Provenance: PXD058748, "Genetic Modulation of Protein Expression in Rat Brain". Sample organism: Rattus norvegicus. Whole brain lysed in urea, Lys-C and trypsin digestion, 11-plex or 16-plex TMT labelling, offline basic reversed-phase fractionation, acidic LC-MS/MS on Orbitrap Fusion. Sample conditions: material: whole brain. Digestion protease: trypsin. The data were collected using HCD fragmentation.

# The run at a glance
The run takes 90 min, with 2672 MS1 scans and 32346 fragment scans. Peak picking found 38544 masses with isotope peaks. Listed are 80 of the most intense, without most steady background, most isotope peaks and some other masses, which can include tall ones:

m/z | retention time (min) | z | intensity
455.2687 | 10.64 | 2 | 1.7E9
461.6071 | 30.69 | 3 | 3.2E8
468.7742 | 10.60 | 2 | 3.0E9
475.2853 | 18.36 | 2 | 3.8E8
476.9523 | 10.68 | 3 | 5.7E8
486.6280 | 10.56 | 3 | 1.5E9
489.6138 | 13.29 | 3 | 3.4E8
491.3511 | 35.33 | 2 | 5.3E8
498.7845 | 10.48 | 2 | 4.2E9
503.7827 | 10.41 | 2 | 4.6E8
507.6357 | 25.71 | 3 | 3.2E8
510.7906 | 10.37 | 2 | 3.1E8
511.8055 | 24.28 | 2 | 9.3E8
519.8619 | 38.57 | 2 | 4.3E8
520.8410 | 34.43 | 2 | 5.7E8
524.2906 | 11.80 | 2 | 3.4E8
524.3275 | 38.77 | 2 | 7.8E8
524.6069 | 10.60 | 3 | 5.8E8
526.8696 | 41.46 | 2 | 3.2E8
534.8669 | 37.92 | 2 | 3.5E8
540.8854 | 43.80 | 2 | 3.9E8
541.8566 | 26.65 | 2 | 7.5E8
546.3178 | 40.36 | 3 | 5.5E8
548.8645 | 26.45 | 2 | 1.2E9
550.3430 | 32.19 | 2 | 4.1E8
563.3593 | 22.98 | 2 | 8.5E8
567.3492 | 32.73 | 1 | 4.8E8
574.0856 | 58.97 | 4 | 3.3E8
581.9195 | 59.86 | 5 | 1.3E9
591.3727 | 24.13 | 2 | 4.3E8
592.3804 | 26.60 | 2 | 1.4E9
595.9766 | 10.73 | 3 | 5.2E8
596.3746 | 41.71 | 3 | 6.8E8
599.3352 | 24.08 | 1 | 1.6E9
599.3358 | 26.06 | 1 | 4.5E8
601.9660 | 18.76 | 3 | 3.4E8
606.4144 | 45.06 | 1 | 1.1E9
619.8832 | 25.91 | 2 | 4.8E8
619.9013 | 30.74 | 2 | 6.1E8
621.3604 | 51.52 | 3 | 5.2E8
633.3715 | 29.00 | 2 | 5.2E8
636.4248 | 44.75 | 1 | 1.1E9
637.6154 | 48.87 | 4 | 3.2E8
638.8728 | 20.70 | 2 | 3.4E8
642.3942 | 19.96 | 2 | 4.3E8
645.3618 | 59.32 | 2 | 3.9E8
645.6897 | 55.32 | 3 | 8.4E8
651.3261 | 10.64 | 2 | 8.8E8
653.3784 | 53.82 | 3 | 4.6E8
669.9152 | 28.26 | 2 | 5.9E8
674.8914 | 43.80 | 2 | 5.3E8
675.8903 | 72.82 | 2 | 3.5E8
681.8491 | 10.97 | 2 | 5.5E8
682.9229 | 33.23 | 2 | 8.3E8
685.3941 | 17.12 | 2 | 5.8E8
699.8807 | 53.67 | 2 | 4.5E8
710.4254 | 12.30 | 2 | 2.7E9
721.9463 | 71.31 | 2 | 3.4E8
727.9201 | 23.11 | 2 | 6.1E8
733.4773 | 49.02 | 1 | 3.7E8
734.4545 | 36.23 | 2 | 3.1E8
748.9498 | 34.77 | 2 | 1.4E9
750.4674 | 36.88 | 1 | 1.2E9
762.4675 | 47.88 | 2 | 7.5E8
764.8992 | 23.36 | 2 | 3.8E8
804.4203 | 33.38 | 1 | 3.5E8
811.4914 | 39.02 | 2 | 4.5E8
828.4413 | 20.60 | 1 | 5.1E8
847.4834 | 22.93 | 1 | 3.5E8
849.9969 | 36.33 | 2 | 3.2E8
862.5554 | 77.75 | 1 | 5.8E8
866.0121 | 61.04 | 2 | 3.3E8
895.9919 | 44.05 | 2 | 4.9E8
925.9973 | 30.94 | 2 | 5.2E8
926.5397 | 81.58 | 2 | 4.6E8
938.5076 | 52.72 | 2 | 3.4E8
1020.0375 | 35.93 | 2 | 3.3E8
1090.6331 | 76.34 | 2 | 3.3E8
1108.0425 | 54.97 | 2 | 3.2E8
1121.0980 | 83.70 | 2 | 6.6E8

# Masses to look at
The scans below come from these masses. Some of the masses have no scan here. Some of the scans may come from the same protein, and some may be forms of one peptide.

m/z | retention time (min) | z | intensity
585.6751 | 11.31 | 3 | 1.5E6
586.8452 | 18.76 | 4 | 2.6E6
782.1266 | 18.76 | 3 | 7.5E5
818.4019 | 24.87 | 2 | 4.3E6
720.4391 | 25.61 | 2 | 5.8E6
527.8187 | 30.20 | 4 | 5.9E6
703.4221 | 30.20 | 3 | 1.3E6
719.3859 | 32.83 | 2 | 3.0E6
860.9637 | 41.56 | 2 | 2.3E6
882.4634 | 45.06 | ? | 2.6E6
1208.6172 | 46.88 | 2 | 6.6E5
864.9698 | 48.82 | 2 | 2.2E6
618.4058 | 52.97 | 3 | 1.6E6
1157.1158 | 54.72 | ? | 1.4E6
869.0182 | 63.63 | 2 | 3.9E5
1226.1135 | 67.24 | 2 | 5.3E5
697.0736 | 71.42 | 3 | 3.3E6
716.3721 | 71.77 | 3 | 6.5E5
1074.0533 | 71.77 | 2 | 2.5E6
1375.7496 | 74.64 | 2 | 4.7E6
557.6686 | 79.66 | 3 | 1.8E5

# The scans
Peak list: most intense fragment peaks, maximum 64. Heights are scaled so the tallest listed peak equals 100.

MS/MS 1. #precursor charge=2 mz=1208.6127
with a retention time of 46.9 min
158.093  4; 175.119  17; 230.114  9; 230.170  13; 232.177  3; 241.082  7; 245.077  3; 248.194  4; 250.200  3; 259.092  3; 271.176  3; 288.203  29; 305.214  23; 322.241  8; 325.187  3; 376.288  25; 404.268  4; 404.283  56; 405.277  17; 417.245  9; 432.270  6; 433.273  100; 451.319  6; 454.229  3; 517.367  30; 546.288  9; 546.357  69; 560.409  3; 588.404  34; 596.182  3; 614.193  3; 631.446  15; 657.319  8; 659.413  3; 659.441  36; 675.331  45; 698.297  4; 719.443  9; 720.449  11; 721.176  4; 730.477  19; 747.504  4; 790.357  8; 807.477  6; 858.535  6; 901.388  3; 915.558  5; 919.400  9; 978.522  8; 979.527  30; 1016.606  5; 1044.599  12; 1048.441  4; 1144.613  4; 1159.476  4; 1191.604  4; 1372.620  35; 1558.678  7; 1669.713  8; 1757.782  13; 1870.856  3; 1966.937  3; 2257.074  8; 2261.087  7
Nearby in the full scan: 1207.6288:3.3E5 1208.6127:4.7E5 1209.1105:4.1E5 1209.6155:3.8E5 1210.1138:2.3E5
Putative peptide: [TMTpro]-QLIAQGEPVQEEDEEELR
ID confidence: almost certain
Runners-up: none
Interpreted peaks: y1-NH3 at 158.093; y1 at 175.119; int(EE-H2O) at 241.082; int(ED) at 245.077; int(EE) at 259.092; y2-NH3 at 271.176; y2 at 288.203; tag ion at 305.214; int(PVQ) at 325.187; a1 at 405.277; y3 at 417.245; b1 at 433.273; int(EPVQ) at 454.229; y4 at 546.288; b2 at 546.357; a3 at 631.446; y5-H2O at 657.319; b3 at 659.441; y5 at 675.331; int(PVQEED) at 698.297; b4 at 730.477; y6 at 790.357; b5 at 858.535; y7-H2O at 901.388; b6 at 915.558; y7 at 919.400; a7 at 1016.606; b7 at 1044.599; y8 at 1048.441; y9-NH3 at 1159.476; y11 at 1372.620; y13 at 1558.678; y14-NH3 at 1669.713; y15 at 1757.782; y16 at 1870.856; y17-NH3 at 1966.937

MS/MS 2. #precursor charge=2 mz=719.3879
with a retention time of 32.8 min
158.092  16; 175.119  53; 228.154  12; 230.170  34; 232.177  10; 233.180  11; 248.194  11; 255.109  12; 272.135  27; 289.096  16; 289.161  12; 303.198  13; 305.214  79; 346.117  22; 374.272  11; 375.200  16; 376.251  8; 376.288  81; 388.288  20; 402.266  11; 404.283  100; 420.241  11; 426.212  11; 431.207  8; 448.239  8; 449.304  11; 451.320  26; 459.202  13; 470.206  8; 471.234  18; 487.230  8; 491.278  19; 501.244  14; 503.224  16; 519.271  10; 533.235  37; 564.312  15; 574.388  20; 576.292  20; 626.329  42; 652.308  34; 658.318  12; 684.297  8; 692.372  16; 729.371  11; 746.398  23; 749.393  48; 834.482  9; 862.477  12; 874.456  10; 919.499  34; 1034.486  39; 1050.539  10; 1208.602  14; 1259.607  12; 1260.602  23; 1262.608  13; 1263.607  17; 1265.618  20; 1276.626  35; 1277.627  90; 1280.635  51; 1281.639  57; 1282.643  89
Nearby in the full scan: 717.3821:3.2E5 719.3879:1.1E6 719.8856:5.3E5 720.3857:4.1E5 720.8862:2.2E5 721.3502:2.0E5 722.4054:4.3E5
Putative peptide: [TMTpro]-VC[Carbamidomethyl]QGIGMVNR
ID confidence: almost certain
Runners-up: none
Interpreted peaks: y1-NH3 at 158.092; y1 at 175.119; y2-NH3 at 272.135; y2 at 289.161; tag ion at 305.214; int(C[Carbamidomethyl]QG) at 346.117; a1 at 376.288; b1 at 404.283; int(C[Carbamidomethyl]QGI) at 459.202; y4 at 519.271; b2 at 564.312; y5 at 576.292; b3 at 692.372; y7-NH3 at 729.371; y7 at 746.398; b4 at 749.393; a5 at 834.482; b5 at 862.477; y8 at 874.456; b6 at 919.499; y9 at 1034.486; b7 at 1050.539

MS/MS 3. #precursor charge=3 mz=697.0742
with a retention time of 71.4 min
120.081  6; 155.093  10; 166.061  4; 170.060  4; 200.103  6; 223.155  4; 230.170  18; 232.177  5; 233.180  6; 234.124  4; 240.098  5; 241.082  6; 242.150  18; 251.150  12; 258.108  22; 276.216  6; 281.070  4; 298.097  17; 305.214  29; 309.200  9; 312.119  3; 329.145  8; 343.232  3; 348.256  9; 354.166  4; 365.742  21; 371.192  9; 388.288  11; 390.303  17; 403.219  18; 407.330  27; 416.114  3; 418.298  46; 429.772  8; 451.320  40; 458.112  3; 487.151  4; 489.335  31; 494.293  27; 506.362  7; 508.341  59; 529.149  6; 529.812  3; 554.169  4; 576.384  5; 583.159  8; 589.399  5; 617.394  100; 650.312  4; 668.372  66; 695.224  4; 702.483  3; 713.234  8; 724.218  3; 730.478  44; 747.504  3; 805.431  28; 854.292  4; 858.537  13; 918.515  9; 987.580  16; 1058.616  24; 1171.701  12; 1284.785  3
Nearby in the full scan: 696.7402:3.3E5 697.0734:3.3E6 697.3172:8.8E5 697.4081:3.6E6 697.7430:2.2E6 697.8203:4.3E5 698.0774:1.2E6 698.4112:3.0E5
Putative peptide: [TMTpro]-IAQLQEALLHC[Carbamidomethyl]GK[TMTpro]
ID confidence: almost certain
Runners-up: none
Interpreted peaks: int(AQ) at 200.103; int(LH-CO) at 223.155; int(QE-H2O) at 240.098; int(QL) at 242.150; int(LH) at 251.150; int(QE) at 258.108; int(HC[Carbamidomethyl]) at 298.097; tag ion at 305.214; int(QEA) at 329.145; int(LQE) at 371.192; a1 at 390.303; y4++ at 403.219; b1 at 418.298; y1 at 451.320; b2 at 489.335; y2 at 508.341; a3 at 589.399; b3 at 617.394; y3 at 668.372; a4 at 702.483; b4 at 730.478; y4 at 805.431; b5 at 858.537; y5 at 918.515; b6 at 987.580; b7 at 1058.616; b8 at 1171.701; b9 at 1284.785

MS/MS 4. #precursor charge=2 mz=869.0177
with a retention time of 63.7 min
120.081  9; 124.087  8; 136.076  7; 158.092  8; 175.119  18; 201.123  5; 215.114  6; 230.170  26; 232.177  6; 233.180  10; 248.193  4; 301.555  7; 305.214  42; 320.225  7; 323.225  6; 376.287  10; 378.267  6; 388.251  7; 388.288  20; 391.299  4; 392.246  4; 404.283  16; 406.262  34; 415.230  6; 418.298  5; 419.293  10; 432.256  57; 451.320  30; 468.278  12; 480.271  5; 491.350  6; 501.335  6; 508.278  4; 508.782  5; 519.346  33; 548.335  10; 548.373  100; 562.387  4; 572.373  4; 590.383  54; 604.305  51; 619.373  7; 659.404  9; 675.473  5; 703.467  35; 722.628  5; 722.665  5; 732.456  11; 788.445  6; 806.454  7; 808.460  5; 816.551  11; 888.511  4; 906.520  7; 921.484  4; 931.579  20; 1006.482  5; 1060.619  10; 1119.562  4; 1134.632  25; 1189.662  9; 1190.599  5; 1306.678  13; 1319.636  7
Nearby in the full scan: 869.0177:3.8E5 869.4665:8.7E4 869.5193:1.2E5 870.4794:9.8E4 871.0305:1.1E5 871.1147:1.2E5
Putative peptide: [TMTpro]-TLALLDEEPK[TMTpro]
ID confidence: almost certain
Runners-up: none
Interpreted peaks: tag ion at 305.214; a1 at 378.267; b1 at 406.262; y1 at 451.320; a2 at 491.350; b2-H2O at 501.335; y6-H2O++ at 508.782; b2 at 519.346; y2 at 548.373; a3 at 562.387; b3-H2O at 572.373; b3 at 590.383; y3-H2O at 659.404; a4 at 675.473; b4 at 703.467; y4-H2O at 788.445; y4 at 806.454; b5 at 816.551; y5 at 921.484; b6 at 931.579; b7 at 1060.619; b8 at 1189.662

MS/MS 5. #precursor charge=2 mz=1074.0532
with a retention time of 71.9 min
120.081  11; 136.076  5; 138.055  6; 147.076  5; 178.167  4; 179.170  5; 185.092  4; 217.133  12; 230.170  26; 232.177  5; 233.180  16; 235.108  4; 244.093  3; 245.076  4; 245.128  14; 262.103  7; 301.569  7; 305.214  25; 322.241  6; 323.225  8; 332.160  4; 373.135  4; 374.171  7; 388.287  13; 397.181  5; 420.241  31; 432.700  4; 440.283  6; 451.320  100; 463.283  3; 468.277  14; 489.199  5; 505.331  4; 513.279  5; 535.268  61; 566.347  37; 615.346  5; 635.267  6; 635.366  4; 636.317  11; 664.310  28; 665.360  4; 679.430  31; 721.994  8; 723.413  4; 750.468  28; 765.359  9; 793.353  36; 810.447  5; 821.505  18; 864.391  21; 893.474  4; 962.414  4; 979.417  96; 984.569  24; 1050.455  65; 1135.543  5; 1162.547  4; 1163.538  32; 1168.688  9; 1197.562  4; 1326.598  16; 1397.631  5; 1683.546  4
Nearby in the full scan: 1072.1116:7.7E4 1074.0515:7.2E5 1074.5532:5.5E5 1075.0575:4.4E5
Putative peptide: [TMTpro]-DDEEADAIYAALDK[TMTpro]
ID confidence: almost certain
Runners-up: none
Interpreted peaks: imm. Y at 136.076; int(YA) at 235.108; int(DE) at 245.076; tag ion at 305.214; b1 at 420.241; y1 at 451.320; b2 at 535.268; y2 at 566.347; a3 at 636.317; b3 at 664.310; y3 at 679.430; y4 at 750.468; a4 at 765.359; b4 at 793.353; y5 at 821.505; b5 at 864.391; b6 at 979.417; y6 at 984.569; b7 at 1050.455; a8 at 1135.543; b8 at 1163.538; y8 at 1168.688; b9 at 1326.598; b10 at 1397.631

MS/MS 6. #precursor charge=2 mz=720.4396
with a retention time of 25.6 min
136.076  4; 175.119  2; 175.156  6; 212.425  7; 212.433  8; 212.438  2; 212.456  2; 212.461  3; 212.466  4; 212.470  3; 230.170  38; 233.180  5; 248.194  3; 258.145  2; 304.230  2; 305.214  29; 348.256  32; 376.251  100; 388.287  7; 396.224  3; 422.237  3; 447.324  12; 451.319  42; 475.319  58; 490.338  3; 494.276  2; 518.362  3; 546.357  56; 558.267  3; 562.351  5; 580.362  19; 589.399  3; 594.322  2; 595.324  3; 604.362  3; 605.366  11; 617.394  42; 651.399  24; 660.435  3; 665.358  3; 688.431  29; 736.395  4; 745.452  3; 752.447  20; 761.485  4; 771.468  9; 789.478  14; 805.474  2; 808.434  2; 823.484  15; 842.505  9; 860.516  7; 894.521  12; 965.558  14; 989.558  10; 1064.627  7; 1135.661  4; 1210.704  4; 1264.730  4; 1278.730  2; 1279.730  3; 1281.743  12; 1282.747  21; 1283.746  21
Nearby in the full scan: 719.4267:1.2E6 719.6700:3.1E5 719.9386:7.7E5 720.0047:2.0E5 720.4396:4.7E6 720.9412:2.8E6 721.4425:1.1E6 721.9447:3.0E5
Putative peptide: [TMTpro]-AVAAATAEK[TMTpro]
ID confidence: almost certain
Runners-up: none
Interpreted peaks: tag ion at 305.214; a1 at 348.256; b1 at 376.251; a2 at 447.324; y1 at 451.319; b2 at 475.319; a3 at 518.362; b3 at 546.357; y2-H2O at 562.351; y2 at 580.362; a4 at 589.399; b4 at 617.394; y3 at 651.399; a5 at 660.435; b5 at 688.431; y4 at 752.447; a6 at 761.485; b6-H2O at 771.468; b6 at 789.478; y5-H2O at 805.474; y5 at 823.484; b7-H2O at 842.505; b7 at 860.516; y6 at 894.521; y7 at 965.558; b8 at 989.558; y8 at 1064.627

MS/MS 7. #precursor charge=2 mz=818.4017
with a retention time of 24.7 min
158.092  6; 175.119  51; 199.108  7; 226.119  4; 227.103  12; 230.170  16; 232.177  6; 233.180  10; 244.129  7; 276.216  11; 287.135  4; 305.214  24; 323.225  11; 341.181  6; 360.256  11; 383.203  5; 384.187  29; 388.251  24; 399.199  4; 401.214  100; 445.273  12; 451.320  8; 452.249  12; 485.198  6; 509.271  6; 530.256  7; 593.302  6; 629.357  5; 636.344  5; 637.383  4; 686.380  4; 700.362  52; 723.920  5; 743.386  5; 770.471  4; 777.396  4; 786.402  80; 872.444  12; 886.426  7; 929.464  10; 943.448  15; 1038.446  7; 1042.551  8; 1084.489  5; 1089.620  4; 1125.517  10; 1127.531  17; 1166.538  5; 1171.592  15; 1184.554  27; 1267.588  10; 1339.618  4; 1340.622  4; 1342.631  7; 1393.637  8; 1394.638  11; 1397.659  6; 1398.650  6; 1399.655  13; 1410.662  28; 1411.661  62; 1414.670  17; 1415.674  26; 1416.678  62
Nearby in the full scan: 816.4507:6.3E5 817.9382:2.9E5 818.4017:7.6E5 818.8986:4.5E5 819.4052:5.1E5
Putative peptide: [TMTpro]-M[Oxidation]GPSGGEGIEPER
ID confidence: almost certain
Runners-up: none
Interpreted peaks: y1-NH3 at 158.092; y1 at 175.119; y2-NH3 at 287.135; tag ion at 305.214; y3-H2O at 383.203; y3-NH3 at 384.187; y3 at 401.214; b2-CH4SO at 445.273; b1 at 452.249; int(PSGGEG) at 485.198; b2 at 509.271; y4 at 530.256; b4-CH4SO at 629.357; b5-CH4SO at 686.380; y6 at 700.362; precursor-CH4SO++ at 786.402; b7-CH4SO at 872.444; y8 at 886.426; b8-CH4SO at 929.464; y9 at 943.448; b9-CH4SO at 1042.551; y11 at 1127.531; y12-H2O at 1166.538; b10-CH4SO at 1171.592; y12 at 1184.554

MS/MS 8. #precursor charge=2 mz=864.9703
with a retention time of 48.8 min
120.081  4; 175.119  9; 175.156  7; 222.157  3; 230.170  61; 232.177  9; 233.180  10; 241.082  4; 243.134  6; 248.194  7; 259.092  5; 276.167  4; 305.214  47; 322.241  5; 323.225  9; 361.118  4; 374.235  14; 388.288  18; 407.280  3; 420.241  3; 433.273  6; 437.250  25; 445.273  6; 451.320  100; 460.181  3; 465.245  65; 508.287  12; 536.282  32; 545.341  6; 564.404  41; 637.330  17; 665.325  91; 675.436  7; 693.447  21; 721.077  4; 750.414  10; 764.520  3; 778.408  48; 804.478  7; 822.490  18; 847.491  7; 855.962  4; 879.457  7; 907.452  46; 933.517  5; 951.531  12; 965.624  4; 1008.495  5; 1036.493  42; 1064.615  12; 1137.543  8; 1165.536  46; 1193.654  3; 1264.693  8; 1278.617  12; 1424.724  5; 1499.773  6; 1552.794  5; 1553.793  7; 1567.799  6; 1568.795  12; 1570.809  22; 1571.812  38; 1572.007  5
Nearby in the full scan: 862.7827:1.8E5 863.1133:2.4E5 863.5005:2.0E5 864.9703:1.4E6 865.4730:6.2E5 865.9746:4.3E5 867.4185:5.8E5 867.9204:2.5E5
Putative peptide: [TMTpro]-C[Carbamidomethyl]AELEEELK[TMTpro]
ID confidence: almost certain
Runners-up: none
Interpreted peaks: int(EE-H2O) at 241.082; int(EL) at 243.134; int(EE) at 259.092; tag ion at 305.214; a1 at 437.250; y1 at 451.320; b1 at 465.245; a2 at 508.287; b2 at 536.282; y2 at 564.404; a3 at 637.330; b3 at 665.325; y3-H2O at 675.436; y3 at 693.447; a4 at 750.414; b4 at 778.408; y4-H2O at 804.478; y4 at 822.490; precursor-H2O++ at 855.962; a5 at 879.457; b5 at 907.452; y5-H2O at 933.517; y5 at 951.531; a6 at 1008.495; b6 at 1036.493; y6 at 1064.615; a7 at 1137.543; b7 at 1165.536; y7 at 1193.654; y8 at 1264.693; b8 at 1278.617

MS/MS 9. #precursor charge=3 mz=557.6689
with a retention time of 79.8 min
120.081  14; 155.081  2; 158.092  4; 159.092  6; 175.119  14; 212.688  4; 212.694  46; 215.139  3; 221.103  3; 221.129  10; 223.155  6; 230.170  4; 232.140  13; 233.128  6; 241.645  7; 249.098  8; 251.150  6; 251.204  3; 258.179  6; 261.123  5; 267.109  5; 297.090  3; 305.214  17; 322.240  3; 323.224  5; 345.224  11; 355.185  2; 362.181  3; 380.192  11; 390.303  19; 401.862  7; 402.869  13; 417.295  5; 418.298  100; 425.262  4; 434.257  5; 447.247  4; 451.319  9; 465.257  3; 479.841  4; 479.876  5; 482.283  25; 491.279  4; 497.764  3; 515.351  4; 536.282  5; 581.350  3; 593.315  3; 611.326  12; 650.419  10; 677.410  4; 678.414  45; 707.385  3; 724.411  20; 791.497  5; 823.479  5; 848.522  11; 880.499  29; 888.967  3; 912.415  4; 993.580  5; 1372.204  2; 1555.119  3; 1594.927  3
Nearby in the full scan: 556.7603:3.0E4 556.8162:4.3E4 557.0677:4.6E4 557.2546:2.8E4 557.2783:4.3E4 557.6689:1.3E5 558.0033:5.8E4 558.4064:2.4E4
Putative peptide: [TMTpro]-LPYIGVLEHIGR
ID confidence: almost certain
Runners-up: none
Interpreted peaks: y1-NH3 at 158.092; y1 at 175.119; int(HI-CO) at 223.155; y2 at 232.140; int(PY-CO) at 233.128; y4++ at 241.645; int(EH-H2O) at 249.098; int(HI) at 251.150; int(PY) at 261.123; int(EH) at 267.109; tag ion at 305.214; y3 at 345.224; int(LEH-H2O) at 362.181; int(LEH) at 380.192; a1 at 390.303; b1 at 418.298; y4-NH3 at 465.257; y4 at 482.283; b2 at 515.351; y5-H2O at 593.315; y5 at 611.326; a3 at 650.419; b3 at 678.414; y6-NH3 at 707.385; y6 at 724.411; b4 at 791.497; y7 at 823.479; b5 at 848.522; y8 at 880.499; y9 at 993.580

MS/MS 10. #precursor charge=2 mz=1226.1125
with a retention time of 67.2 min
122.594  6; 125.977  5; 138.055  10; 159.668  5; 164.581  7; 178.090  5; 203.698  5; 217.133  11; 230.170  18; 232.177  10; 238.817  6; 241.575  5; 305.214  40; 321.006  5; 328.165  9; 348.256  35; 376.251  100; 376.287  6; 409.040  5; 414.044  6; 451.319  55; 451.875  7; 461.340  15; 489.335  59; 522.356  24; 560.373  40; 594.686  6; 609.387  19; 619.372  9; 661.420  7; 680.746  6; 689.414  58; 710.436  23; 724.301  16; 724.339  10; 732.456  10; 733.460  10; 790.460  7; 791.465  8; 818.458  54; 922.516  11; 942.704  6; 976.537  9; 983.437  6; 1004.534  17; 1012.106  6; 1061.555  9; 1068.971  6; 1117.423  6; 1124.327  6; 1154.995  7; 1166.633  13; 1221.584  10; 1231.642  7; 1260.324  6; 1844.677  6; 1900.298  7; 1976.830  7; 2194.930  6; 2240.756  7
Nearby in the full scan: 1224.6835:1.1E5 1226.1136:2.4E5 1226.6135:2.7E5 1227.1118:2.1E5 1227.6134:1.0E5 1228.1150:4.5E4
Putative peptide: [TMTpro]-ALAEEWGC[Carbamidomethyl]PFM[Oxidation]ETSAK[TMTpro]
ID confidence: almost certain
Runners-up: none
Interpreted peaks: tag ion at 305.214; a1 at 348.256; b1 at 376.251; y1 at 451.319; a2 at 461.340; b2 at 489.335; y2 at 522.356; b3 at 560.373; y3 at 609.387; a4 at 661.420; b4 at 689.414; y4 at 710.436; a5 at 790.460; b5 at 818.458; y6-CH4SO at 922.516; a6 at 976.537; b6 at 1004.534; b7 at 1061.555; y8-CH4SO at 1166.633; b8 at 1221.584

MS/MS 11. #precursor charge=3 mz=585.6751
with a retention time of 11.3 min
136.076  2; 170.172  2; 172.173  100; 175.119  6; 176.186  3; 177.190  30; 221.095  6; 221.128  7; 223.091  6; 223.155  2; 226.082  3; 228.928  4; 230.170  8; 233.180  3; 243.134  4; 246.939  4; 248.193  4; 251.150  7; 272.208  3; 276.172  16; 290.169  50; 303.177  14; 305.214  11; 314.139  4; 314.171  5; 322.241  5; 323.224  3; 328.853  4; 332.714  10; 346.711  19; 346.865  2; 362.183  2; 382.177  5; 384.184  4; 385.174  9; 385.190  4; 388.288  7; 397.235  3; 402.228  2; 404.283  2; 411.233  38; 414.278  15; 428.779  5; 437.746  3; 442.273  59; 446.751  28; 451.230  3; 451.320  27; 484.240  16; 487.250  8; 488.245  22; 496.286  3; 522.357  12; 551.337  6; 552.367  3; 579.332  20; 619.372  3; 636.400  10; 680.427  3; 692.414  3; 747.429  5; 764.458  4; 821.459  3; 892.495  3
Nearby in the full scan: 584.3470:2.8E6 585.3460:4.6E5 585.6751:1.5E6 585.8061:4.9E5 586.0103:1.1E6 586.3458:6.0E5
Putative peptide: [TMTpro]-HHLEAVQNAK[TMTpro]
ID confidence: almost certain
Runners-up: none
Interpreted peaks: int(HL-CO) at 223.155; int(LE) at 243.134; int(HL) at 251.150; b2++ at 290.169; tag ion at 305.214; int(LEA) at 314.171; b3++ at 346.711; b4-H2O++ at 402.228; b4++ at 411.233; a1 at 414.278; b5-H2O++ at 437.746; b1 at 442.273; b5++ at 446.751; int(HLEA) at 451.230; y1 at 451.320; b6++ at 496.286; y2 at 522.357; a2 at 551.337; b2 at 579.332; y3-NH3 at 619.372; y3 at 636.400; b3 at 692.414; y4-NH3 at 747.429; y4 at 764.458; b4 at 821.459; b5 at 892.495

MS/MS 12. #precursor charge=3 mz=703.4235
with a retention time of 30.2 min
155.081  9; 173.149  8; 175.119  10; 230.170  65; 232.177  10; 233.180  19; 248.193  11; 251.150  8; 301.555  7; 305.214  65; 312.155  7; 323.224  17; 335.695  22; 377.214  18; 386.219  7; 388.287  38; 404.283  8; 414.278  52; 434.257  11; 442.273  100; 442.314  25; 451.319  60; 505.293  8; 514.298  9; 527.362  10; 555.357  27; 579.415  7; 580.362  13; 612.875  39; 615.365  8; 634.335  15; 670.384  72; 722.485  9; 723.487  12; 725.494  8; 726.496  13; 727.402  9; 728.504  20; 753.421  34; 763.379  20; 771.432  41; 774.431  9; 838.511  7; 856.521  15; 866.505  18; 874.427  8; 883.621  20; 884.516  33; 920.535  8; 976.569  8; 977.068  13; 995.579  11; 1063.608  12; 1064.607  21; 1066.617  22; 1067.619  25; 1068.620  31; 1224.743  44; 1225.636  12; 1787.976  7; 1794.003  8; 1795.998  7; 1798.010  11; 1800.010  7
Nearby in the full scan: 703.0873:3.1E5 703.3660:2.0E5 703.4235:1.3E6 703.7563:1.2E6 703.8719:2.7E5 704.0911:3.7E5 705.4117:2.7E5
Putative peptide: [TMTpro]-HLDTIPEDK[TMTpro]K[TMTpro]
ID confidence: almost certain
Runners-up: none
Interpreted peaks: tag ion at 305.214; b3++ at 335.695; b4-H2O++ at 377.214; b4++ at 386.219; a1 at 414.278; b1 at 442.273; y2++ at 442.314; y1 at 451.319; a2 at 527.362; b2 at 555.357; y5++ at 612.875; b3 at 670.384; b4-H2O at 753.421; b4 at 771.432; int(PEDK[TMTpro]) at 774.431; a5 at 856.521; b5-H2O at 866.505; y2 at 883.621; b5 at 884.516; y5 at 1224.743; b8 at 1225.636

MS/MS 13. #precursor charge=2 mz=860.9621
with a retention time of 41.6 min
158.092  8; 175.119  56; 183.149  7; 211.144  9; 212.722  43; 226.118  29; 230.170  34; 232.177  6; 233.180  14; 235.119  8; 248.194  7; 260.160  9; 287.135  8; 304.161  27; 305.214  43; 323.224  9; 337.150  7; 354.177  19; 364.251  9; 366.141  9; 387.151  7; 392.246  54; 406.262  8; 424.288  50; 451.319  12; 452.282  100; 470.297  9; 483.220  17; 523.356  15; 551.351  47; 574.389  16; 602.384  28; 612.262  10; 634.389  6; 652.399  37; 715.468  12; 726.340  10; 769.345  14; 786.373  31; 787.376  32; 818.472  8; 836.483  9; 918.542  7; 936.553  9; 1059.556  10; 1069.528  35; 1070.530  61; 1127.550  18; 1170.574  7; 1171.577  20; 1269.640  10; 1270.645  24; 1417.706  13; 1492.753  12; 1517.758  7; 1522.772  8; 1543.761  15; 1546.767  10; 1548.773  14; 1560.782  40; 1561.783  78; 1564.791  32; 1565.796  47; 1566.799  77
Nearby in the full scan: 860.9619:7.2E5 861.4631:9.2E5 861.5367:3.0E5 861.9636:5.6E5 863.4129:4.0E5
Putative peptide: [TMTpro]-FVTPSVPQQEER
ID confidence: almost certain
Runners-up: none
Interpreted peaks: y1-NH3 at 158.092; y1 at 175.119; y2-NH3 at 287.135; y2 at 304.161; tag ion at 305.214; int(PQQ) at 354.177; int(QEE) at 387.151; a1 at 424.288; b1 at 452.282; int(PQQE) at 483.220; a2 at 523.356; b2 at 551.351; int(PQQEE) at 612.262; b3-H2O at 634.389; b3 at 652.399; y6-NH3 at 769.345; y6 at 786.373; b5-H2O at 818.472; b5 at 836.483; y9 at 1069.528; y10 at 1170.574; y11 at 1269.640

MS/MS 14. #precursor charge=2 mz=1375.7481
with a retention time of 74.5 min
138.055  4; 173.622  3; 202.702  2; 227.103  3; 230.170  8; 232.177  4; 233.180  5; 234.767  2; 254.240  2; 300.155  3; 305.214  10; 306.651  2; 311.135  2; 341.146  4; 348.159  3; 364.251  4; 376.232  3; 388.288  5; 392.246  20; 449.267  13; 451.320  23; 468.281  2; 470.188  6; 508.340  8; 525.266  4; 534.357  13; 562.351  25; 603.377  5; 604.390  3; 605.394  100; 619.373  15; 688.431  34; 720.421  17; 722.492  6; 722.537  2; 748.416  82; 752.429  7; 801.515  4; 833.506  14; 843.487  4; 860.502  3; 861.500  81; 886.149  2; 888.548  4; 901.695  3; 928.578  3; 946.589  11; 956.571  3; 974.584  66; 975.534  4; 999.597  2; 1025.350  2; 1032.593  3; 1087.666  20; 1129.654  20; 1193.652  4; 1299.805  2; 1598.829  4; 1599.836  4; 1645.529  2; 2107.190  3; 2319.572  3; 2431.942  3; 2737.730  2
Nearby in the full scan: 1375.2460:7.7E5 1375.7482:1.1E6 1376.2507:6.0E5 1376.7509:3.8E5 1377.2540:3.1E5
Putative peptide: [TMTpro]-ADGTVIILTHGNVNEFC[Carbamidomethyl]PGK[TMTpro]
ID confidence: highly likely
Runners-up: none
Interpreted peaks: tag ion at 305.214; y1 at 451.320; y2 at 508.340; y3 at 605.394; a5 at 720.421; b5 at 748.416; a6 at 833.506; b6-H2O at 843.487; b6 at 861.500; a7 at 946.589; b7-H2O at 956.571; b7 at 974.584; b8 at 1087.666
Apparently also in the isolation window: [TMTpro]-SGLGELILPENEPGSSIM[Oxidation]PGK[TMTpro], charge 2, m/z 1375.25; its peaks: b2 at 449.267; b3 at 562.351; b4 at 619.373; y4 at 752.429; y9 at 1193.652

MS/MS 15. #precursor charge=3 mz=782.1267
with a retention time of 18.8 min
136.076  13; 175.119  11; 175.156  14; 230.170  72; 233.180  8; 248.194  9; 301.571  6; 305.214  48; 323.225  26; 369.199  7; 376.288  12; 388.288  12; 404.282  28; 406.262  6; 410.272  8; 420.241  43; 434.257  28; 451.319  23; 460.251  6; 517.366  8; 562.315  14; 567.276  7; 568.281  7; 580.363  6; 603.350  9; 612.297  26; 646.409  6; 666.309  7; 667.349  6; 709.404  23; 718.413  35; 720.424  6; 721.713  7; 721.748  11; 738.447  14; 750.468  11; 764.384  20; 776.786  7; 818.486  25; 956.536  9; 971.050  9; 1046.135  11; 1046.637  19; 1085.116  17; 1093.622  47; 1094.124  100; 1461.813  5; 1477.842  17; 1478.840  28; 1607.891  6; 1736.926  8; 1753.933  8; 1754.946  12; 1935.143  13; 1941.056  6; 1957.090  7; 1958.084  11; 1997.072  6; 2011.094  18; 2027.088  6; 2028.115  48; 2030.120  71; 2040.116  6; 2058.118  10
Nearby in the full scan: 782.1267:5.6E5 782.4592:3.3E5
Putative peptide: [TMTpro]-VIESRAQK[TMTpro]DEEK[TMTpro]
ID confidence: highly likely
Runners-up: none
Interpreted peaks: tag ion at 305.214; a1 at 376.288; b1 at 404.282; y1 at 451.319; b2 at 517.366; y2 at 580.363; b3 at 646.409; y3 at 709.404; b9++ at 818.486; y11++ at 971.050

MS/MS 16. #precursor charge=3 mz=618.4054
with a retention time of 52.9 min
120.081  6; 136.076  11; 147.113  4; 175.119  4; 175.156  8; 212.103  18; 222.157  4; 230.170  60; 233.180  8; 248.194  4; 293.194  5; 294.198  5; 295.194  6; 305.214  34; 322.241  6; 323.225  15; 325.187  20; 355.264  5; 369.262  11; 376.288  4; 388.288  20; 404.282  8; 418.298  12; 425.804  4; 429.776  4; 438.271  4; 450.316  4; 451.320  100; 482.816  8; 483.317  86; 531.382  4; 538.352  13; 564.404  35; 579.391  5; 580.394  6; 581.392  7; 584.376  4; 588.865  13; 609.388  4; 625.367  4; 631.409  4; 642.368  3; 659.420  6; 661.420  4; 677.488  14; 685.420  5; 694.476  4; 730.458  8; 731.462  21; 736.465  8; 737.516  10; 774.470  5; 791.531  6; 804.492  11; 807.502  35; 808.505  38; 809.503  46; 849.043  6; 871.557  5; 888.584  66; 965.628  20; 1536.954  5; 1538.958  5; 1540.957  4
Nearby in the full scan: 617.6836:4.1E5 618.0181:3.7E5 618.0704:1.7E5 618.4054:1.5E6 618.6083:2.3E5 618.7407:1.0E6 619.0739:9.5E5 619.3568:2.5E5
Putative peptide: [TMTpro]-K[TMTpro]LDPNLLK[TMTpro]
ID confidence: almost certain
Runners-up: none
Interpreted peaks: int(PN) at 212.103; tag ion at 305.214; int(PNL) at 325.187; b1++ at 369.262; b2++ at 425.804; int(PNLL) at 438.271; y1 at 451.320; b3++ at 483.317; y2 at 564.404; b5++ at 588.865; y3 at 677.488; b1 at 737.516; y4 at 791.531; y5-NH3 at 871.557; y5 at 888.584; b3 at 965.628

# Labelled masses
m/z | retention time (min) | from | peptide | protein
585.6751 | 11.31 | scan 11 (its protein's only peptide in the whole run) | [TMTpro]-HHLEAVQNAK[TMTpro] | Bin2 (rests on one peptide)
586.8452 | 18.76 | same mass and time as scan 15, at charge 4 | [TMTpro]-VIESRAQK[TMTpro]DEEK[TMTpro] | Tpm1 (or a close relative)
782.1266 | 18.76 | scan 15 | [TMTpro]-VIESRAQK[TMTpro]DEEK[TMTpro] | Tpm1 (or a close relative)
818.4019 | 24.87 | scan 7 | [TMTpro]-M[Oxidation]GPSGGEGIEPER | Lasp1
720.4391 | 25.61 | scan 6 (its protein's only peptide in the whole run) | [TMTpro]-AVAAATAEK[TMTpro] | Nudcd3 (rests on one peptide)
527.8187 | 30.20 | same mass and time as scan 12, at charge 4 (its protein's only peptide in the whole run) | [TMTpro]-HLDTIPEDK[TMTpro]K[TMTpro] | Cdk14 (rests on one peptide)
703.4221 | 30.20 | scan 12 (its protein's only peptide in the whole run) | [TMTpro]-HLDTIPEDK[TMTpro]K[TMTpro] | Cdk14 (rests on one peptide)
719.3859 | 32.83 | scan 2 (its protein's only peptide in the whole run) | [TMTpro]-VC[Carbamidomethyl]QGIGMVNR | Ppil1 (rests on one peptide)
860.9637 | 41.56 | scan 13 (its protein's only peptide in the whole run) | [TMTpro]-FVTPSVPQQEER | Ccdc141 (rests on one peptide)
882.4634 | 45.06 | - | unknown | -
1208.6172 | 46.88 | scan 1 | [TMTpro]-QLIAQGEPVQEEDEEELR | Arhgef11
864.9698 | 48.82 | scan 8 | [TMTpro]-C[Carbamidomethyl]AELEEELK[TMTpro] | Tpm1 (or a close relative)
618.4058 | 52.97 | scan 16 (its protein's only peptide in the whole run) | [TMTpro]-K[TMTpro]LDPNLLK[TMTpro] | Arhgap5 (rests on one peptide)
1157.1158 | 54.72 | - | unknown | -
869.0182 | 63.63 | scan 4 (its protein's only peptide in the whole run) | [TMTpro]-TLALLDEEPK[TMTpro] | Rfc1 (rests on one peptide)
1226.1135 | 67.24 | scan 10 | [TMTpro]-ALAEEWGC[Carbamidomethyl]PFM[Oxidation]ETSAK[TMTpro] | Rap2a
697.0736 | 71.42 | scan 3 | [TMTpro]-IAQLQEALLHC[Carbamidomethyl]GK[TMTpro] | Macf1
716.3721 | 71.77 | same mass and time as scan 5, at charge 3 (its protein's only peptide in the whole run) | [TMTpro]-DDEEADAIYAALDK[TMTpro] | Prpf6 (rests on one peptide)
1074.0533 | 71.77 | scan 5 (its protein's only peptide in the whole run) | [TMTpro]-DDEEADAIYAALDK[TMTpro] | Prpf6 (rests on one peptide)
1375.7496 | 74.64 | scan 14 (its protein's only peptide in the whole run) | [TMTpro]-ADGTVIILTHGNVNEFC[Carbamidomethyl]PGK[TMTpro] | Nsun4 (rests on one peptide)
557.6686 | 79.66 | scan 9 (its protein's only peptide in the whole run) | [TMTpro]-LPYIGVLEHIGR | Slitrk4 (rests on one peptide)

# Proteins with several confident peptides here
- Scans 8 and 15: 2 peptides of Isoform 2 of Tropomyosin alpha-1 chain (Tpm1, P04692-2). These scans cover residues 129-140 and 190-198 of its 284 residues. Each could also come from a close relative.